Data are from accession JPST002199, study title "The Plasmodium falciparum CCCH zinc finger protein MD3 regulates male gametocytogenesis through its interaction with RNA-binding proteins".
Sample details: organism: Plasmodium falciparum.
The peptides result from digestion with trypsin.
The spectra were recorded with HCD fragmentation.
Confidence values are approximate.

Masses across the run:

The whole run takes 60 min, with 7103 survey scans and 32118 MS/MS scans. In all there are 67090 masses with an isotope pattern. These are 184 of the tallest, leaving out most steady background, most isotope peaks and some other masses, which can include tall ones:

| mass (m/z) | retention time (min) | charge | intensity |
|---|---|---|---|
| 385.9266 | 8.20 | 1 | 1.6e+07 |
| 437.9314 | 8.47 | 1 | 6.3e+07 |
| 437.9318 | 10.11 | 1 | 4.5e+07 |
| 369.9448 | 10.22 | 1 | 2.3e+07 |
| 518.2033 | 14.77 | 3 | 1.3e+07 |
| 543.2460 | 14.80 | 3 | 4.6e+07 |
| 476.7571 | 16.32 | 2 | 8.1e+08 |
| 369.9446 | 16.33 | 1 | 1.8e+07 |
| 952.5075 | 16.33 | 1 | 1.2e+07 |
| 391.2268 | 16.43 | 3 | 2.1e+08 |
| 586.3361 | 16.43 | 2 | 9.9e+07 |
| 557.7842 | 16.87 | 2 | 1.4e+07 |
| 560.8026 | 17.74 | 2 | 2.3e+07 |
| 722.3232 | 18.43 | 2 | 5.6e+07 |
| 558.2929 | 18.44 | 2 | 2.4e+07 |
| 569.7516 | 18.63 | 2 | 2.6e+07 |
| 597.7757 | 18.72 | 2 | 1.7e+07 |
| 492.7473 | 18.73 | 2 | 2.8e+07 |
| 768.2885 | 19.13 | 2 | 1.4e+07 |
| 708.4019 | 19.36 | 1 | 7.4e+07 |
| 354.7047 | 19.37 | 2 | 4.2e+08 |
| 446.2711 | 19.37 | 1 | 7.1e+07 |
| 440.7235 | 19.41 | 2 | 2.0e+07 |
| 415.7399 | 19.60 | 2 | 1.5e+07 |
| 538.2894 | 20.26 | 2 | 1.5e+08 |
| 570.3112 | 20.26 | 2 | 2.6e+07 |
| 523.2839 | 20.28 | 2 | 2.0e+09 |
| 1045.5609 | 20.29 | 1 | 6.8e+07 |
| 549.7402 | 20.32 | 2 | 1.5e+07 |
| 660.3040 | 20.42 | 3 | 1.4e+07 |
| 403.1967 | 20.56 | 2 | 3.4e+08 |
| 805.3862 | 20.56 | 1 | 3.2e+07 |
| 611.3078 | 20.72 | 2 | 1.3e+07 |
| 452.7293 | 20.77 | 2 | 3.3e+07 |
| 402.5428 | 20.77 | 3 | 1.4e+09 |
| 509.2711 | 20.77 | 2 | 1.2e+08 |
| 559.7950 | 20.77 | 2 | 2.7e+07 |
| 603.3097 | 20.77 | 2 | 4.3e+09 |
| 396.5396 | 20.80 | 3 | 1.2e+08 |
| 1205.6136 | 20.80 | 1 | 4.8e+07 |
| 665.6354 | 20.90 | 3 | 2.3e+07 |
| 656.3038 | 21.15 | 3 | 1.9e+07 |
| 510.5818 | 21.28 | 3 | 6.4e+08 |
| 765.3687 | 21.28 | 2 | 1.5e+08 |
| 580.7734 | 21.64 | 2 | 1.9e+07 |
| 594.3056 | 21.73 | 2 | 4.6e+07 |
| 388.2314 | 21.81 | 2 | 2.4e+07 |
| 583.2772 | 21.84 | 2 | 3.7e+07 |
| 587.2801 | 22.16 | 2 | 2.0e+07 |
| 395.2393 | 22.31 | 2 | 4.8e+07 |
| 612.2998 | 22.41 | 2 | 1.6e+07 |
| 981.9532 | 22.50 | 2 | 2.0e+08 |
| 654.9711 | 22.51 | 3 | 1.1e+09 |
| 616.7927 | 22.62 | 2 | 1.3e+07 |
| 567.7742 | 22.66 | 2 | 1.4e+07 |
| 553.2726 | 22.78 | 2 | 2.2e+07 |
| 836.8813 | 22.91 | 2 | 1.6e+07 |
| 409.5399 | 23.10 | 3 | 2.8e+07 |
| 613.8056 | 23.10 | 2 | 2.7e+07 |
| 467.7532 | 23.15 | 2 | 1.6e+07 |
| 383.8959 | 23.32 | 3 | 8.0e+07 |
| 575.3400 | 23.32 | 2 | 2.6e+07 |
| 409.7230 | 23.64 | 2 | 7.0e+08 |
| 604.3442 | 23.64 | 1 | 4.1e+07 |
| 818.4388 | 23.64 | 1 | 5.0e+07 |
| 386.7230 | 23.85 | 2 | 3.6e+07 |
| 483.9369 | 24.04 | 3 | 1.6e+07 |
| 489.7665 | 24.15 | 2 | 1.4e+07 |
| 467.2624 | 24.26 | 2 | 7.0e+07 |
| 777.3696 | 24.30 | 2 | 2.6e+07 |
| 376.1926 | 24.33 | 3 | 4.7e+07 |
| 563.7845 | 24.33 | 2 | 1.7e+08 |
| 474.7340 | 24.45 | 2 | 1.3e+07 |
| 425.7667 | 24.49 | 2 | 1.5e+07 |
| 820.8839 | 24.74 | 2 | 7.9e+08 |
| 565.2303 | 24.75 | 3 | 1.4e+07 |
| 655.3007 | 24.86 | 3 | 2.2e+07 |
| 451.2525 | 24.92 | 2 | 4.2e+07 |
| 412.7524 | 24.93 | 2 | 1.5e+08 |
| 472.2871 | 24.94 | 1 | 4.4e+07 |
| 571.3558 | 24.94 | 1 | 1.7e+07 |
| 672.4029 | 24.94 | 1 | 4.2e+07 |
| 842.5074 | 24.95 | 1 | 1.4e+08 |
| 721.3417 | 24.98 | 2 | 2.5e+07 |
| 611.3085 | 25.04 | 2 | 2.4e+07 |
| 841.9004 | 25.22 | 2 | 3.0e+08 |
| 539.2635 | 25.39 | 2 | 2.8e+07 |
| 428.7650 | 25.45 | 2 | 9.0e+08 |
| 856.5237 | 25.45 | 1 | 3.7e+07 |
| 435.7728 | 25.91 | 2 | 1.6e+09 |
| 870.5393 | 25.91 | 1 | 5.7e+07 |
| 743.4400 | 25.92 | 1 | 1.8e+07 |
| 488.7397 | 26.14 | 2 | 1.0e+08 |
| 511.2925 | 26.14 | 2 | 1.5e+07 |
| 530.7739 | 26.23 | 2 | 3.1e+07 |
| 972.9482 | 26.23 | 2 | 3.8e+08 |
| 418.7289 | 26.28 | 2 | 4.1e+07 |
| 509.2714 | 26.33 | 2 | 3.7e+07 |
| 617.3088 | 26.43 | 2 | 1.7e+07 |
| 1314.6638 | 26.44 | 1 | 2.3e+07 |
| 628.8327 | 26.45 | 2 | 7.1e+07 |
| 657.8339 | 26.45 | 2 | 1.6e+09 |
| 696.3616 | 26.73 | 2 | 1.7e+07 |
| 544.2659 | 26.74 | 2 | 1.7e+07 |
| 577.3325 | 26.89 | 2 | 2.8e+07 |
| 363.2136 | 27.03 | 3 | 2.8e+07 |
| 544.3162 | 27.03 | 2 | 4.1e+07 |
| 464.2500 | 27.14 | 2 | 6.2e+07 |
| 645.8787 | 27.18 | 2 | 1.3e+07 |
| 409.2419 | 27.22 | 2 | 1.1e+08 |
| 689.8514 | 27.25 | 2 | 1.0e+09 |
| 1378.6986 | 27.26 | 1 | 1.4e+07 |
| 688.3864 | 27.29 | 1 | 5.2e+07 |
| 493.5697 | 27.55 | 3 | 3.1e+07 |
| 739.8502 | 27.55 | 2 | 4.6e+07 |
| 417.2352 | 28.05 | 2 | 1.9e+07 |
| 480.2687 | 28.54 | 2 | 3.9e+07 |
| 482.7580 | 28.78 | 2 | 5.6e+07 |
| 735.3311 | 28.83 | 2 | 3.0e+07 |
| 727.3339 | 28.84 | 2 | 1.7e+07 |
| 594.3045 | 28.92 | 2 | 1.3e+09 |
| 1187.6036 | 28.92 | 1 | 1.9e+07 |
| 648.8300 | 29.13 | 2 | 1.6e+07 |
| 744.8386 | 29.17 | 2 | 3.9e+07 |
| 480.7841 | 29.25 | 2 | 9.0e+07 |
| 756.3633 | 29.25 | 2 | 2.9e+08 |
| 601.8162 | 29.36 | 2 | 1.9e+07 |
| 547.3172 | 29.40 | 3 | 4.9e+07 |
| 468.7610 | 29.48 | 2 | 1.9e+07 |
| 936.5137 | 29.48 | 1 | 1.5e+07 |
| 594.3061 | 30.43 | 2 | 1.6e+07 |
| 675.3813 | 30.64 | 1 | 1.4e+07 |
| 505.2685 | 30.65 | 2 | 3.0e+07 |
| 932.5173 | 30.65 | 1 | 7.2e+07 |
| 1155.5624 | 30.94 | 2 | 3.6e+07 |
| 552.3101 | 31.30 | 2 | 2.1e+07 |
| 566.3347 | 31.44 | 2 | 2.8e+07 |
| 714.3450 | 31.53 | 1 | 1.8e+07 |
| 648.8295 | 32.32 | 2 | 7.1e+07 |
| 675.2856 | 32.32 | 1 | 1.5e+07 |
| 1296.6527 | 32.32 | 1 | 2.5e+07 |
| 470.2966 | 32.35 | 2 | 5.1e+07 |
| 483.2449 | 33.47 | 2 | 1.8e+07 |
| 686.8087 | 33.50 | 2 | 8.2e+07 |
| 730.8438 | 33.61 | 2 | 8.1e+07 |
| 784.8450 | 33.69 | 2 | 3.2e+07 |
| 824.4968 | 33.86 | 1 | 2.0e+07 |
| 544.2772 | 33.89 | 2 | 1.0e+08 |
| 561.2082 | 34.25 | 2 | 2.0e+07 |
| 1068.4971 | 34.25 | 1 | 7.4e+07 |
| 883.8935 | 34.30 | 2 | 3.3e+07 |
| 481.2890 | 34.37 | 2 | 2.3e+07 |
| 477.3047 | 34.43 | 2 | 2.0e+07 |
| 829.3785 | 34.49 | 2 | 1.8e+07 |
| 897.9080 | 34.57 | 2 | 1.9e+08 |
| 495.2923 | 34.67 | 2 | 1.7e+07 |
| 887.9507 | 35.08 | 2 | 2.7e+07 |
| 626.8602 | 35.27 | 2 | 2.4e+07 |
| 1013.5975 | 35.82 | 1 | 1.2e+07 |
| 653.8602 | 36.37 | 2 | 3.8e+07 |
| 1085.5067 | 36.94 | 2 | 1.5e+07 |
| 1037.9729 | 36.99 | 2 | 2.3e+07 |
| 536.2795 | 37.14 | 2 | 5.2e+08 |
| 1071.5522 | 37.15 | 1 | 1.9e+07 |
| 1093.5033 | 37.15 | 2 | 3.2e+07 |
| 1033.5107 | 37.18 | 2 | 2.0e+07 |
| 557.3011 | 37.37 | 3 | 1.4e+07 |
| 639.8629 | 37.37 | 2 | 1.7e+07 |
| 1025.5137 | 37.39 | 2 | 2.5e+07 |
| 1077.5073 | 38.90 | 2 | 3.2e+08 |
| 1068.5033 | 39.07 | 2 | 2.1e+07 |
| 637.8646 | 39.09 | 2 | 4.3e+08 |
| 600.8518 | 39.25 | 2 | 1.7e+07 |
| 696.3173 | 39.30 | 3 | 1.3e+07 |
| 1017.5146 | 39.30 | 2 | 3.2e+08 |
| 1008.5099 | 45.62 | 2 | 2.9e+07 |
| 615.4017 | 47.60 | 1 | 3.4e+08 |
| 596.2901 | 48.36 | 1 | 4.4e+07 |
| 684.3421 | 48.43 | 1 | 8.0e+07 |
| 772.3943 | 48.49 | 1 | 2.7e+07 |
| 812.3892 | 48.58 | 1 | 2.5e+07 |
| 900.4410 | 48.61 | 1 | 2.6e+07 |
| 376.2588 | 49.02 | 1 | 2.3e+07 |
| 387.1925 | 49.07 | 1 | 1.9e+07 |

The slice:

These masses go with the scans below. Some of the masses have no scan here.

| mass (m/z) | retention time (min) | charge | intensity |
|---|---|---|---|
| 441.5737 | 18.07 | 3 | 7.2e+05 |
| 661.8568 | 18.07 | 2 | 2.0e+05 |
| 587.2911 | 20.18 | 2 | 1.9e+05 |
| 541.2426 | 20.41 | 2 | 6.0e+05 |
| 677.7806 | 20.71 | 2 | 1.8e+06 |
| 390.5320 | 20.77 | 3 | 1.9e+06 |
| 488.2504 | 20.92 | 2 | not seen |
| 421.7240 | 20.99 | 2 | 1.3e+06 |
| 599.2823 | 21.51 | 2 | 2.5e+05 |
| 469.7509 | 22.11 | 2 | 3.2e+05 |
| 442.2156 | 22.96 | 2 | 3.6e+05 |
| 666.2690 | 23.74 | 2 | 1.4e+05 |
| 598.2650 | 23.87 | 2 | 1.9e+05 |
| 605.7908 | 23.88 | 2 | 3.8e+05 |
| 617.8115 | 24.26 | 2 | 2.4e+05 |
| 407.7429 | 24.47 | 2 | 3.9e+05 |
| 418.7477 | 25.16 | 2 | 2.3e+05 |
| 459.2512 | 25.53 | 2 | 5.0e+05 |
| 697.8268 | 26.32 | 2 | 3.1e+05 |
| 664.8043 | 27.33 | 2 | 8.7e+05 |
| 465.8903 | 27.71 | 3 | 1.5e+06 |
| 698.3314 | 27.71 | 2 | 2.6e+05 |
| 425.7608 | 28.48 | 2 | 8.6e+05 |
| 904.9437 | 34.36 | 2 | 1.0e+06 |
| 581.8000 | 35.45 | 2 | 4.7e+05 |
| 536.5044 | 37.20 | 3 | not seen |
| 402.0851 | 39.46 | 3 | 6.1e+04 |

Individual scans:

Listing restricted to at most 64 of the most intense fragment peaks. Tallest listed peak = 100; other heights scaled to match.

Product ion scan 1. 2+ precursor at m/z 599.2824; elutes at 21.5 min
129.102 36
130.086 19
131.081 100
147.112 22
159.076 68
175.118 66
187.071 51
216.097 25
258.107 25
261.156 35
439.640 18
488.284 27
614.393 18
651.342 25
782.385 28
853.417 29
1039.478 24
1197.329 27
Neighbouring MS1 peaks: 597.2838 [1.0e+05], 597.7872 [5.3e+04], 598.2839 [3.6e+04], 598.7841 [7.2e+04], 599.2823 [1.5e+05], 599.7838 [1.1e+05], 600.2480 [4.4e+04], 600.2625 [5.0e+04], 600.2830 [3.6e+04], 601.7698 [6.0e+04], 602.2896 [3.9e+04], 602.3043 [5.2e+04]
Peptide: SAGEAMYNINK
Confidence in the match: confident, 99%
Competing matches: nothing close
Peak annotations:
ion	m/z
a2	131.081
b2	159.076
internal-GE	187.071
y1-H2O	129.102
y2	261.156
y7	853.417
y6	782.385
y4	488.284
y5	651.342
b3	216.097
internal-AGE	258.107
y9	1039.478
y1	147.112
y1-NH3	130.086

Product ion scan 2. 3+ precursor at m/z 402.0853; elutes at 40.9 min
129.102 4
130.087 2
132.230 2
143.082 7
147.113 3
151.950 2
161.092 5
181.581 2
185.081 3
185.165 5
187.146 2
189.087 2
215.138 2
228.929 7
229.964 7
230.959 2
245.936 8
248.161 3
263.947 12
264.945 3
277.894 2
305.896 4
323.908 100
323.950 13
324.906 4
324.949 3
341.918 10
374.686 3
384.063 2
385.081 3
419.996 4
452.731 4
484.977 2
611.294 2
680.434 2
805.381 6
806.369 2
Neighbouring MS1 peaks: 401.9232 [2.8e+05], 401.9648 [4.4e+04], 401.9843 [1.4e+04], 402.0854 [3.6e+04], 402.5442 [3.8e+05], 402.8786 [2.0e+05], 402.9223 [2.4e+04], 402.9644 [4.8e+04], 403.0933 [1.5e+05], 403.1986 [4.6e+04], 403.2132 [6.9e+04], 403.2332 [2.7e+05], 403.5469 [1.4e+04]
Peptide: none found

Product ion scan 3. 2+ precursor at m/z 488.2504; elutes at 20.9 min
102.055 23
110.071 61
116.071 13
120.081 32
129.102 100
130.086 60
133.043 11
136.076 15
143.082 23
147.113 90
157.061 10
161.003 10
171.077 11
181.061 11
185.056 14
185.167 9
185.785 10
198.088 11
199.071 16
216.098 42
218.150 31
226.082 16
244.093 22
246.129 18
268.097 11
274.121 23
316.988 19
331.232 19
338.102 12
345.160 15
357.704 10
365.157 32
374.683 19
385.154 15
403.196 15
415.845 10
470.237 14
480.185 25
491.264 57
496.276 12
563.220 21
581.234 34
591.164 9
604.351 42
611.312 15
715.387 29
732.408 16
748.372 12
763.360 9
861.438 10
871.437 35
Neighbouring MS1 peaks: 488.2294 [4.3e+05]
Peptide: NEQIC[Carbamidomethyl]LAK
Confidence in the match: confident, 99%
Competing matches: nothing close
Peak annotations:
ion	m/z
y1-H2O	129.102
y1	147.113
y1-NH3	130.086
y4	491.264
a2	216.098
y5	604.351
y2	218.150
immonium E	102.055
b2	244.093
y3	331.232
b2-H2O	226.082
y6	732.408
internal-C[Carbamidomethyl]LA	345.160
immonium C(cam)	133.043

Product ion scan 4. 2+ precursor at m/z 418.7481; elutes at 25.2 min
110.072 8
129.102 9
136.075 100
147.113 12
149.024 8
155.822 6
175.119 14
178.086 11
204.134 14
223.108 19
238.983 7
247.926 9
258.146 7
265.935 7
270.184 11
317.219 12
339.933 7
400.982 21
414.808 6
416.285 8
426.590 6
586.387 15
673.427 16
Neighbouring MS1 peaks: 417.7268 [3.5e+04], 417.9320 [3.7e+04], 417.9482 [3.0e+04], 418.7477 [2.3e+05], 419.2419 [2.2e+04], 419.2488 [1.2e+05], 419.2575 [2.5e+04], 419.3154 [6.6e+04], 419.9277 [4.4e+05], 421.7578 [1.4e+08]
Peptide: YSGIVIGK
Confidence in the match: confident, 99%
Competing matches: nothing close
Peak annotations:
ion	m/z
immonium Y	136.075
a2	223.108
y7	673.427
y6	586.387
y2	204.134
y3	317.219
y1	147.113
internal-GIV	270.184
y1-H2O	129.102
y4	416.285
internal-SGI	258.146

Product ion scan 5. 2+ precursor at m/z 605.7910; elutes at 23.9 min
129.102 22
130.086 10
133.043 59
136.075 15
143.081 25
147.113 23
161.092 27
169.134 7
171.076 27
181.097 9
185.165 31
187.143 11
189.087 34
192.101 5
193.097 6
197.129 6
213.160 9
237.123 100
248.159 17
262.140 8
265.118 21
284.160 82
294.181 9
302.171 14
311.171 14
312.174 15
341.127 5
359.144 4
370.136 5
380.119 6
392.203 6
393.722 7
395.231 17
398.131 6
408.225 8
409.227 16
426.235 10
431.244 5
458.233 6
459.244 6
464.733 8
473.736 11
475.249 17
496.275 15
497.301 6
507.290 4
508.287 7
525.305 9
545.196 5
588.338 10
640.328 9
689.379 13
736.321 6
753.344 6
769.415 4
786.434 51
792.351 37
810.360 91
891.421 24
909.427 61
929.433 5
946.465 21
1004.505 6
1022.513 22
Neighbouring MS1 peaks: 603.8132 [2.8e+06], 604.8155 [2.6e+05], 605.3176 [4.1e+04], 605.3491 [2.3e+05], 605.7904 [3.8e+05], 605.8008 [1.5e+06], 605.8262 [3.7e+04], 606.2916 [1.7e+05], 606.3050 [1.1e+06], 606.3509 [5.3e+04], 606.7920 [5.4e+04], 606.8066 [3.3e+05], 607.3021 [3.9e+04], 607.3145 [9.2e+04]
Peptide: TYC[Carbamidomethyl]PTINVDK
Confidence in the match: confident, 99%
Competing matches: nothing close
Peak annotations:
ion	m/z
a2	237.123
immonium C(cam)	133.043
y7	786.434
y1	147.113
y1-H2O	129.102
y8	946.465
b2	265.118
y4	475.249
immonium Y	136.075
y6	689.379
y8^2	473.736
y5	588.338
internal-PTIN	426.235
y1-NH3	130.086
internal-PTINVD	640.328
internal-PTINV	525.305
y8-H2O^2	464.733
y2	262.140
y7^2	393.722
b6	736.321
y4-NH3	458.233
y8-NH3	929.433
y7-NH3	769.415

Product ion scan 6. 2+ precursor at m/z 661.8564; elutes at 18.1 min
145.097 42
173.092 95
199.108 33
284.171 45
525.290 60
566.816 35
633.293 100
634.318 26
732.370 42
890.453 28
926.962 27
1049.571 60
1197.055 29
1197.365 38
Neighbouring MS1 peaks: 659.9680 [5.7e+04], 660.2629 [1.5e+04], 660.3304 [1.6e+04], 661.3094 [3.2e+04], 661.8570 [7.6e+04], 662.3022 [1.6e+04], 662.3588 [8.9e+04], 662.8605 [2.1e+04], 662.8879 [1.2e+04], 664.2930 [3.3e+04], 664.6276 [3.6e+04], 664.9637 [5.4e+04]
Peptide: TATPEQAQLVHK
Confidence in the match: probable, 90%
Competing matches: nothing close
Peak annotations:
ion	m/z
b2	173.092
y9^2	525.290
y9	1049.571
y2	284.171
a2	145.097
y10-H2O^2	566.816
internal-TP	199.108

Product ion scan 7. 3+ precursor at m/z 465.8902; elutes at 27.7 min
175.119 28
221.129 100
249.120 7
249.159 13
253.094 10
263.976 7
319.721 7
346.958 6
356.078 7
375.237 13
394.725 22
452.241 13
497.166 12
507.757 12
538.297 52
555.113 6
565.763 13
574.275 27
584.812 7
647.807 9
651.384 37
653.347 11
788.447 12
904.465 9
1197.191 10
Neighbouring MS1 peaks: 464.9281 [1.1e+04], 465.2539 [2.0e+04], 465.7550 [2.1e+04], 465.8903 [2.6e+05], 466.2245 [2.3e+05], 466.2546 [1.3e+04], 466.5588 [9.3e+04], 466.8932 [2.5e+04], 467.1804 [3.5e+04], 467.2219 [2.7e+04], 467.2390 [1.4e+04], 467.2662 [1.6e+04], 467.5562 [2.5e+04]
Peptide: TFDEDHLYSIR
Confidence in the match: confident, 99%
Competing matches: nothing close
Peak annotations:
ion	m/z
a2	221.129
y4	538.297
y5	651.384
y1	175.119
y9^2	574.275
y6^2	394.725
y7^2	452.241
y9-NH3^2	565.763
y3	375.237
y6	788.447
y8-H2O^2	507.757
internal-DEDH	497.166
internal-DH	253.094
y10^2	647.807
b2	249.120

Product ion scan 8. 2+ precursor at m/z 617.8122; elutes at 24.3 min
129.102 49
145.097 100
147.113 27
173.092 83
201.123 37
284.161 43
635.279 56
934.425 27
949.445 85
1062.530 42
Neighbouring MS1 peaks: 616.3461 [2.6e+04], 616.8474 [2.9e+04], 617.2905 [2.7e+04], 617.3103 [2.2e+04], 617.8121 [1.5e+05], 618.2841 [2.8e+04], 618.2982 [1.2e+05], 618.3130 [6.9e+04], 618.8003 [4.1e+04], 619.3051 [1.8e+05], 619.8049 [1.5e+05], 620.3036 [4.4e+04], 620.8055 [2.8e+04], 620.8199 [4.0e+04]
Peptide: TALSNLTEEEK
Confidence in the match: probable, 90%
Competing matches: nothing close
Peak annotations:
ion	m/z
a2	145.097
y8	949.445
b2	173.092
y1-H2O	129.102
y9	1062.530
internal-LS	201.123
y1	147.113

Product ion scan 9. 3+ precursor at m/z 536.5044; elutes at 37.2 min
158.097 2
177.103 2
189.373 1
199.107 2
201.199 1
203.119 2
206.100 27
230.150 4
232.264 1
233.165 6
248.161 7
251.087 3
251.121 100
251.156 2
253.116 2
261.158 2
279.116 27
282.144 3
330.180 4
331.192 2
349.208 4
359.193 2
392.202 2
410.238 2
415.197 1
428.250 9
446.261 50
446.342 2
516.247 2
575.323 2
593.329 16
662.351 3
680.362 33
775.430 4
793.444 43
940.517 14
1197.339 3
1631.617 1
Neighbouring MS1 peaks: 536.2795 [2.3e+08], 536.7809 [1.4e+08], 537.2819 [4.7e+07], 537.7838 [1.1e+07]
Peptide: unknown
A peptide near this m/z would explain some peaks: MFLSFPTTK, 2+, precursor 536.28. Ions: y2 248.161, b2 279.116, y3 349.208, b3 392.202, y4 446.261, y5 593.329, y6 680.362, y7 793.444, y8 940.517

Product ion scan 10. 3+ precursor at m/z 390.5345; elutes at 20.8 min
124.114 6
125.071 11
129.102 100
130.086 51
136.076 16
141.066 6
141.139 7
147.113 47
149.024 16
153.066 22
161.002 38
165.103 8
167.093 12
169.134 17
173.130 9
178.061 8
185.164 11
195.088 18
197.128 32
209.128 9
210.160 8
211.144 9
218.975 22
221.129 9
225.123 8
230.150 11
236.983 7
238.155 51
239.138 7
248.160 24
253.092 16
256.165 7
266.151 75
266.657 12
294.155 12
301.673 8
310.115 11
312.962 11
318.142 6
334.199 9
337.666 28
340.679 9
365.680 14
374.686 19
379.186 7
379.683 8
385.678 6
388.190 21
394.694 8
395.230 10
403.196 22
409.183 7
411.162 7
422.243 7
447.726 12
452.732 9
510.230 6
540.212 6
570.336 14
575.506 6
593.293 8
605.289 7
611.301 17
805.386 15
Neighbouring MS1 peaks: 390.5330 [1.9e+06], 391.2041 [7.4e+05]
Peptide: not identified

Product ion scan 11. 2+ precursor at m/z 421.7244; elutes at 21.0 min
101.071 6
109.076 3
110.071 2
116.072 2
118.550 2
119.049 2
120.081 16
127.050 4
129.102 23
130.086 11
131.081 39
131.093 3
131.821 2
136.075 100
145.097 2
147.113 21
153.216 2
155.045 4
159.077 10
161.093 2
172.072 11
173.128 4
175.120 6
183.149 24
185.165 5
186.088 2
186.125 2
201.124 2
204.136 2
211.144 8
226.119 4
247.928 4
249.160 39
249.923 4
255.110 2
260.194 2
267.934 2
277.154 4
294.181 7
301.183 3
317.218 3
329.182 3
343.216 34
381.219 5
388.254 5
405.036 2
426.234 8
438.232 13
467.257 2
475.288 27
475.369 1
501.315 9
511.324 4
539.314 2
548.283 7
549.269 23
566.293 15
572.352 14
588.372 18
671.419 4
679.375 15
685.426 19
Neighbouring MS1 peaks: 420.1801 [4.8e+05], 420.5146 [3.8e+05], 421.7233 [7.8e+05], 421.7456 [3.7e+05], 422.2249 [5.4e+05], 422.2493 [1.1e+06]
Peptide: YLQGSFK
Confidence in the match: confident, 99%
Competing matches: nothing close
Peak annotations:
ion	m/z
immonium Y	136.075
a2	249.160
y1-H2O	129.102
b5	549.269
y1	147.113
immonium F	120.081
y6	679.375
y5	566.293
y4	438.232
y1-NH3	130.086
y5-H2O	548.283
y2	294.181
immonium Q	101.071
y3	381.219
b2	277.154
internal-QG	186.088
Another precursor seems to contribute: SAPISAGIK, 2+, precursor 422.25. Ions: b2 159.077, y2 260.194, y3 317.218, y4 388.254, y5 475.288, y6 588.372, y7 685.426

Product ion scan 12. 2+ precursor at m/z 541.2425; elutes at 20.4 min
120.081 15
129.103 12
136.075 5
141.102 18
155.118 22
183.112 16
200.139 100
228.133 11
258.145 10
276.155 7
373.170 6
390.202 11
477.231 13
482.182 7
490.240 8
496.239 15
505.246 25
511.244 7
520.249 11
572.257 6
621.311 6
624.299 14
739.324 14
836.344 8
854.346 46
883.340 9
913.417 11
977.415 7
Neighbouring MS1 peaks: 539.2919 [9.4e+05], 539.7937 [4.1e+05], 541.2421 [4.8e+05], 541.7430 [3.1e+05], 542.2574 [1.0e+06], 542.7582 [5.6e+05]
Peptide: NIDDFSNEK
Confidence in the match: confident, 99%
Competing matches: nothing close
Peak annotations:
ion	m/z
a2	200.139
y7	854.346
immonium F	120.081
y5	624.299
y6	739.324
y4	477.231
y1-H2O	129.103
b2	228.133
y3	390.202
y2-H2O	258.145
y7-H2O	836.344
y2	276.155
y3-NH3	373.170

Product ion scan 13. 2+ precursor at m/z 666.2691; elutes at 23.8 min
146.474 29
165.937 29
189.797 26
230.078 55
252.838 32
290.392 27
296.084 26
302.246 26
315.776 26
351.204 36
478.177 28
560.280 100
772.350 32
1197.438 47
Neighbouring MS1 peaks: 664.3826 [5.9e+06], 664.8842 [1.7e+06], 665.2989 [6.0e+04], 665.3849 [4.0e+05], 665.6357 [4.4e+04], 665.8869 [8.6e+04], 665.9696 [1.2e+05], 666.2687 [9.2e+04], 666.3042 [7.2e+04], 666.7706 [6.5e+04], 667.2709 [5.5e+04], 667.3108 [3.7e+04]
Peptide: NDDTNFNC[Carbamidomethyl]FGK
Confidence in the match: probable, 90%
Competing matches: nothing close
Peak annotations:
ion	m/z
b2	230.078
y3	351.204
y6	772.350

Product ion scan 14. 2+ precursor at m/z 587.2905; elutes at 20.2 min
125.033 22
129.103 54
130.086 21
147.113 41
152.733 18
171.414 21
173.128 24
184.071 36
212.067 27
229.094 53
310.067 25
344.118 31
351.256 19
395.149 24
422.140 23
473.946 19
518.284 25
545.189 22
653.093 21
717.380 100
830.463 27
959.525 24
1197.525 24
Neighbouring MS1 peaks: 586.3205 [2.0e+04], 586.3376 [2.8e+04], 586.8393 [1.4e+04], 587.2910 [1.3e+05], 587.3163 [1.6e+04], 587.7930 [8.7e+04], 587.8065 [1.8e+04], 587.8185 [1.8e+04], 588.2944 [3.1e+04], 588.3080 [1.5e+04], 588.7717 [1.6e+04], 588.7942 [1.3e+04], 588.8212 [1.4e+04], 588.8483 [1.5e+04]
Peptide: NNDIAQEEIK
Confidence in the match: confident, 99%
Competing matches: nothing close
Peak annotations:
ion	m/z
y6	717.380
y1-H2O	129.103
b2	229.094
y1	147.113
b3	344.118
y7	830.463
b2-NH3	212.067
y4	518.284
y1-NH3	130.086

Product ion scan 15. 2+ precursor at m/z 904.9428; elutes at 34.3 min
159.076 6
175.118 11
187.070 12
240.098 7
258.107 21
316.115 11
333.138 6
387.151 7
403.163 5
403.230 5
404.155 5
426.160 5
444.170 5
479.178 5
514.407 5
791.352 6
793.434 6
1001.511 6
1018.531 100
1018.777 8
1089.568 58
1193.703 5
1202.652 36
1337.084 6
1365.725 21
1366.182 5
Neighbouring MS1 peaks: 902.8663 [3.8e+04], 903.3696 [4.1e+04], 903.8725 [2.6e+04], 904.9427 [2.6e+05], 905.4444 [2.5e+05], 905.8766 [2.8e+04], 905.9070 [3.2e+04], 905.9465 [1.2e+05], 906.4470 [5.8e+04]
Peptide: GEEQYLAPQYLNIDR
Confidence in the match: confident, 99%
Competing matches: nothing close
Peak annotations:
ion	m/z
y8	1018.531
y9	1089.568
y10	1202.652
y11	1365.725
internal-EQ	258.107
b2	187.070
b3	316.115
y1	175.118
internal-EEQ	387.151
internal-EQ-H2O	240.098
y6	793.434
b7	791.352
y8-NH3	1001.511
a2	159.076
b4-H2O	426.160
y3	403.230
b4	444.170

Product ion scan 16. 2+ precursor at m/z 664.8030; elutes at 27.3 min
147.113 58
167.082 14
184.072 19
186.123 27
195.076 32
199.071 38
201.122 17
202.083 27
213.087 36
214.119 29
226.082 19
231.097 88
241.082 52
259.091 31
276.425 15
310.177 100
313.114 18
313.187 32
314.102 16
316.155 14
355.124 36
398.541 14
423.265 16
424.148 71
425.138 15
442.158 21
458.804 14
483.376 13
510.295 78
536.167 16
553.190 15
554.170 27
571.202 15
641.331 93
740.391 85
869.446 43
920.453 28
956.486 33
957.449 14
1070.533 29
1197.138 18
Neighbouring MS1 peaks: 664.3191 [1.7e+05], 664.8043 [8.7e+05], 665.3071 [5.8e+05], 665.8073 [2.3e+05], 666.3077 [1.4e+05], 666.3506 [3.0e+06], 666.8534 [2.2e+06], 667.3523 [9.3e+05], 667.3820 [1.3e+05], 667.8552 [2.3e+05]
Peptide: EENSEVMSLYK
Confidence in the match: confident, 99%
Competing matches: nothing close
Peak annotations:
ion	m/z
y2	310.177
y5	641.331
a2	231.097
y6	740.391
y4	510.295
y1	147.113
b2-H2O	241.082
y7	869.446
b3-H2O	355.124
y8	956.486
b2	259.091
y9	1070.533
internal-NS	202.083
b4-H2O	442.158
internal-NS-H2O	184.072
internal-SL	201.122
y3	423.265
b5-H2O	571.202

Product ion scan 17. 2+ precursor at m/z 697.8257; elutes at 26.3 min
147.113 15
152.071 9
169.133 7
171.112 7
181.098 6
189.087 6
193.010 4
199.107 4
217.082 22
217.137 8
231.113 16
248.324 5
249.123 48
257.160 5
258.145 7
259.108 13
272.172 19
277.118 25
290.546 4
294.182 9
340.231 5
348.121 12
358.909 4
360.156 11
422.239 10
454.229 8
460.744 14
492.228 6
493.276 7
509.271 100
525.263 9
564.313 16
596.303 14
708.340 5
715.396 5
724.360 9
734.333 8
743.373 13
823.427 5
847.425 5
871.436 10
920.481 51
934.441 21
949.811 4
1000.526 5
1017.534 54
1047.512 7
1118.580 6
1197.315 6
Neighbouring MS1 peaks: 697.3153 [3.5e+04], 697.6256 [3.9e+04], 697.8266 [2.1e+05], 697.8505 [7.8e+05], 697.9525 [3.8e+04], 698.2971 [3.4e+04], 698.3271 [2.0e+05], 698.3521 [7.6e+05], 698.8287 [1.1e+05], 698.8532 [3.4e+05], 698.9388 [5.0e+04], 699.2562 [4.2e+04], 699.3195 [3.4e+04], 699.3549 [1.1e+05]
Peptide: TDMLSLQNEESK
Confidence in the match: likely, 70%
Competing matches: TDMLSIQNEESK (unlikely, 30%)
Peak annotations for the first candidate:
ion	m/z
b2	217.082
y8	934.441
y1	147.113
b3	348.121
y6	734.333
y4	492.228
a2	189.087
y7	847.425

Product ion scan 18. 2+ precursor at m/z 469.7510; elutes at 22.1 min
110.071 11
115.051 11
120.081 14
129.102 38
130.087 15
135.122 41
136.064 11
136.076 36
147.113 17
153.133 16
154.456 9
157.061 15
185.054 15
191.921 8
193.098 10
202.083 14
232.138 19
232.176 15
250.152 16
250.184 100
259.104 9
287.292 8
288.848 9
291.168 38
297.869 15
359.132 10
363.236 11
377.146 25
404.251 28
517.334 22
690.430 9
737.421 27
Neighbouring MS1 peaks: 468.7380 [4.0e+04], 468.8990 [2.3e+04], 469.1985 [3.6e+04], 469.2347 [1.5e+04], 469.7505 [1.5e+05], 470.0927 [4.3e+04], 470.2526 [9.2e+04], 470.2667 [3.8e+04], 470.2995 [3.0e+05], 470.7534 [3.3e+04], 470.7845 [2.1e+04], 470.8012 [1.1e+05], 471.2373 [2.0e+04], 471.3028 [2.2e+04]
Peptide: SNGYLIGSK
Confidence in the match: confident, 99%
Competing matches: nothing close
Peak annotations:
ion	m/z
y3	291.168
y1-H2O	129.102
immonium Y	136.076
y4	404.251
y7	737.421
y5	517.334
y1	147.113
y1-NH3	130.087
b2-NH3	185.054
b2	202.083
b3	259.104

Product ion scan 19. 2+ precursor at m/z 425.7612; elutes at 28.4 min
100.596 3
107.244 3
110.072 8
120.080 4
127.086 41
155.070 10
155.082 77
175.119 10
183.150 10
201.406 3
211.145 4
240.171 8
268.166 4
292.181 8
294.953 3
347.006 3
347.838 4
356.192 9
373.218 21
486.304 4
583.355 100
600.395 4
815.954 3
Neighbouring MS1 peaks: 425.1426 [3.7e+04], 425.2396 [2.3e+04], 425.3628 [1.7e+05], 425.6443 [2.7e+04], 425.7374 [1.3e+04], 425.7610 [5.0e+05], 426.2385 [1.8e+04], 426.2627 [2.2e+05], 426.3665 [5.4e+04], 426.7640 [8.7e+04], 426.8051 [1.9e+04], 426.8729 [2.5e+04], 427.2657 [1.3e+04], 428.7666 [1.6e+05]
Peptide: GPLPTLPR
Confidence in the match: probable, 90%
Competing matches: nothing close
Peak annotations:
ion	m/z
y5	583.355
b2	155.082
a2	127.086
y1	175.119
internal-PL-CO	183.150
a3	240.171
y5^2	292.181
b3	268.166
internal-PL	211.145
y4	486.304

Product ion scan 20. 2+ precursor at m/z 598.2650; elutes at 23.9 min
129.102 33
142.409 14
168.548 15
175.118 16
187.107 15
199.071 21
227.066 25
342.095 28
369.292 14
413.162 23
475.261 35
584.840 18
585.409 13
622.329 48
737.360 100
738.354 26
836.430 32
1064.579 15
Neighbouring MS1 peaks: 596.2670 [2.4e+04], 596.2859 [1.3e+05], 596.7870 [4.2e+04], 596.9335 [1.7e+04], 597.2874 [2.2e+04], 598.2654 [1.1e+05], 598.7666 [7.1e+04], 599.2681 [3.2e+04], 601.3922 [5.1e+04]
Peptide: EDDVDFSNVR
Confidence in the match: confident, 99%
Competing matches: nothing close
Peak annotations:
ion	m/z
y6	737.360
y5	622.329
y4	475.261
y7	836.430
b3-H2O	342.095
b2-H2O	227.066
y1	175.118

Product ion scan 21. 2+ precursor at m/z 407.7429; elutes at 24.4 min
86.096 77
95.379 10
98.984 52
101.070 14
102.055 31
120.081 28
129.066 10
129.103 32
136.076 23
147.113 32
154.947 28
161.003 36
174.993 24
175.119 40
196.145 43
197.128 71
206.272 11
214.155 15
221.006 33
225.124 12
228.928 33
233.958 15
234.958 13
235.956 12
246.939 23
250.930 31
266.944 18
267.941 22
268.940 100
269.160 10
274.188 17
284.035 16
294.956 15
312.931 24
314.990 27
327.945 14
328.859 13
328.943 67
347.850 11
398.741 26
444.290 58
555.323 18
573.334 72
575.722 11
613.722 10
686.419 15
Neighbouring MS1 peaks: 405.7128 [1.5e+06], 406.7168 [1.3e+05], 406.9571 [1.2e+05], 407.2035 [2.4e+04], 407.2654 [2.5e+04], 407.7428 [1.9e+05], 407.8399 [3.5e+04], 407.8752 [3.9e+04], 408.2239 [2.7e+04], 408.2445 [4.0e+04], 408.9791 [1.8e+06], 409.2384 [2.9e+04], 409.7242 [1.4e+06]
Peptide: QLEGLVR
Confidence in the match: confident, 98%
Competing matches: nothing close
Peak annotations:
ion	m/z
immonium L/I	86.096
y5	573.334
y4	444.290
y1	175.119
immonium E	102.055
parent-H2O^2	398.741
y5-H2O	555.323
y2	274.188
y6	686.419
a2	214.155
a1	101.070
b2-NH3	225.124

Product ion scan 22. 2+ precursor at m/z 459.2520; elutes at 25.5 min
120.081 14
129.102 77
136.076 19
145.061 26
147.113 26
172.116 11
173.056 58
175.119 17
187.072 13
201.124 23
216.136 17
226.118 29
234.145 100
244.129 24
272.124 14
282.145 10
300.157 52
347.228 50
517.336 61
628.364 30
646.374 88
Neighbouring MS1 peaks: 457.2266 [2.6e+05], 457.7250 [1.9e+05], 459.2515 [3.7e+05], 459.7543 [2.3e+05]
Peptide: DGVEGIISK
Confidence in the match: confident, 99%
Competing matches: nothing close
Peak annotations:
ion	m/z
y2	234.145
y6	646.374
y1-H2O	129.102
y5	517.336
b2	173.056
internal-EGI	300.157
y3	347.228
y6-H2O	628.364
a2	145.061
y1	147.113
a3	244.129
internal-IS	201.124
y2-H2O	216.136
b3	272.124
internal-EG	187.072
internal-EGI-H2O	282.145

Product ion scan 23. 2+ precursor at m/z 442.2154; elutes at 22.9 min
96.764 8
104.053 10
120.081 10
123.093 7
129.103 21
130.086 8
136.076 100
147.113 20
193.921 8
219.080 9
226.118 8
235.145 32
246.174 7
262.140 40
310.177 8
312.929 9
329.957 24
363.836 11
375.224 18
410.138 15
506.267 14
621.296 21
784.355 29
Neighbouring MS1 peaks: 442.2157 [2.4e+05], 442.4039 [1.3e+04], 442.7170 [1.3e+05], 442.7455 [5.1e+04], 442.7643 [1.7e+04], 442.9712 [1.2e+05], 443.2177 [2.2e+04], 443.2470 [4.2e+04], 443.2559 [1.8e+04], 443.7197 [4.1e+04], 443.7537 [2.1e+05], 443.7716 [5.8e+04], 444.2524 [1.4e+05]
Peptide: VYDMIDK
Confidence in the match: confident, 99%
Competing matches: nothing close
Peak annotations:
ion	m/z
immonium Y	136.076
y2	262.140
a2	235.145
y6	784.355
y5	621.296
y1-H2O	129.103
y1	147.113
y3	375.224
internal-YDM	410.138
y4	506.267
immonium M	104.053
y1-NH3	130.086

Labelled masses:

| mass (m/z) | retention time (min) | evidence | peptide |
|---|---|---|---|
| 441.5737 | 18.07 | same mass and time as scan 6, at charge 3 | TATPEQAQLVHK |
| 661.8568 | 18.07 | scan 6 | TATPEQAQLVHK |
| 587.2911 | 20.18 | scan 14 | NNDIAQEEIK |
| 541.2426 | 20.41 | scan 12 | NIDDFSNEK |
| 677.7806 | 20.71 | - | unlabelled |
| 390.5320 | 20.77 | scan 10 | unlabelled |
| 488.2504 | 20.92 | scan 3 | NEQIC[Carbamidomethyl]LAK |
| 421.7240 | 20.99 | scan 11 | YLQGSFK |
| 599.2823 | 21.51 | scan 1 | SAGEAMYNINK |
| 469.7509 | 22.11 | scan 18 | SNGYLIGSK |
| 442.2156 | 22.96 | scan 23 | VYDMIDK |
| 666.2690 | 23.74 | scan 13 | NDDTNFNC[Carbamidomethyl]FGK |
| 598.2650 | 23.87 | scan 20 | EDDVDFSNVR |
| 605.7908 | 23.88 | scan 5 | TYC[Carbamidomethyl]PTINVDK |
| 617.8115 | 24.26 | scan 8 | TALSNLTEEEK |
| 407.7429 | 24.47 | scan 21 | QLEGLVR |
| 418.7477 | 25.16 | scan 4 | YSGIVIGK |
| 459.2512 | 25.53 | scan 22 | DGVEGIISK |
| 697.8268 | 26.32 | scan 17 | TDMLSLQNEESK (I or L uncertain) |
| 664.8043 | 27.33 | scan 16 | EENSEVMSLYK |
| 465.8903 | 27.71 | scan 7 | TFDEDHLYSIR |
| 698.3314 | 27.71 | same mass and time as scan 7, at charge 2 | TFDEDHLYSIR |
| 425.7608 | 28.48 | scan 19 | GPLPTLPR |
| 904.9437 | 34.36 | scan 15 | GEEQYLAPQYLNIDR |
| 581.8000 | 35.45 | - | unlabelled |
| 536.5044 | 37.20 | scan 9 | unlabelled |
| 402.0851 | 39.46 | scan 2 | unlabelled |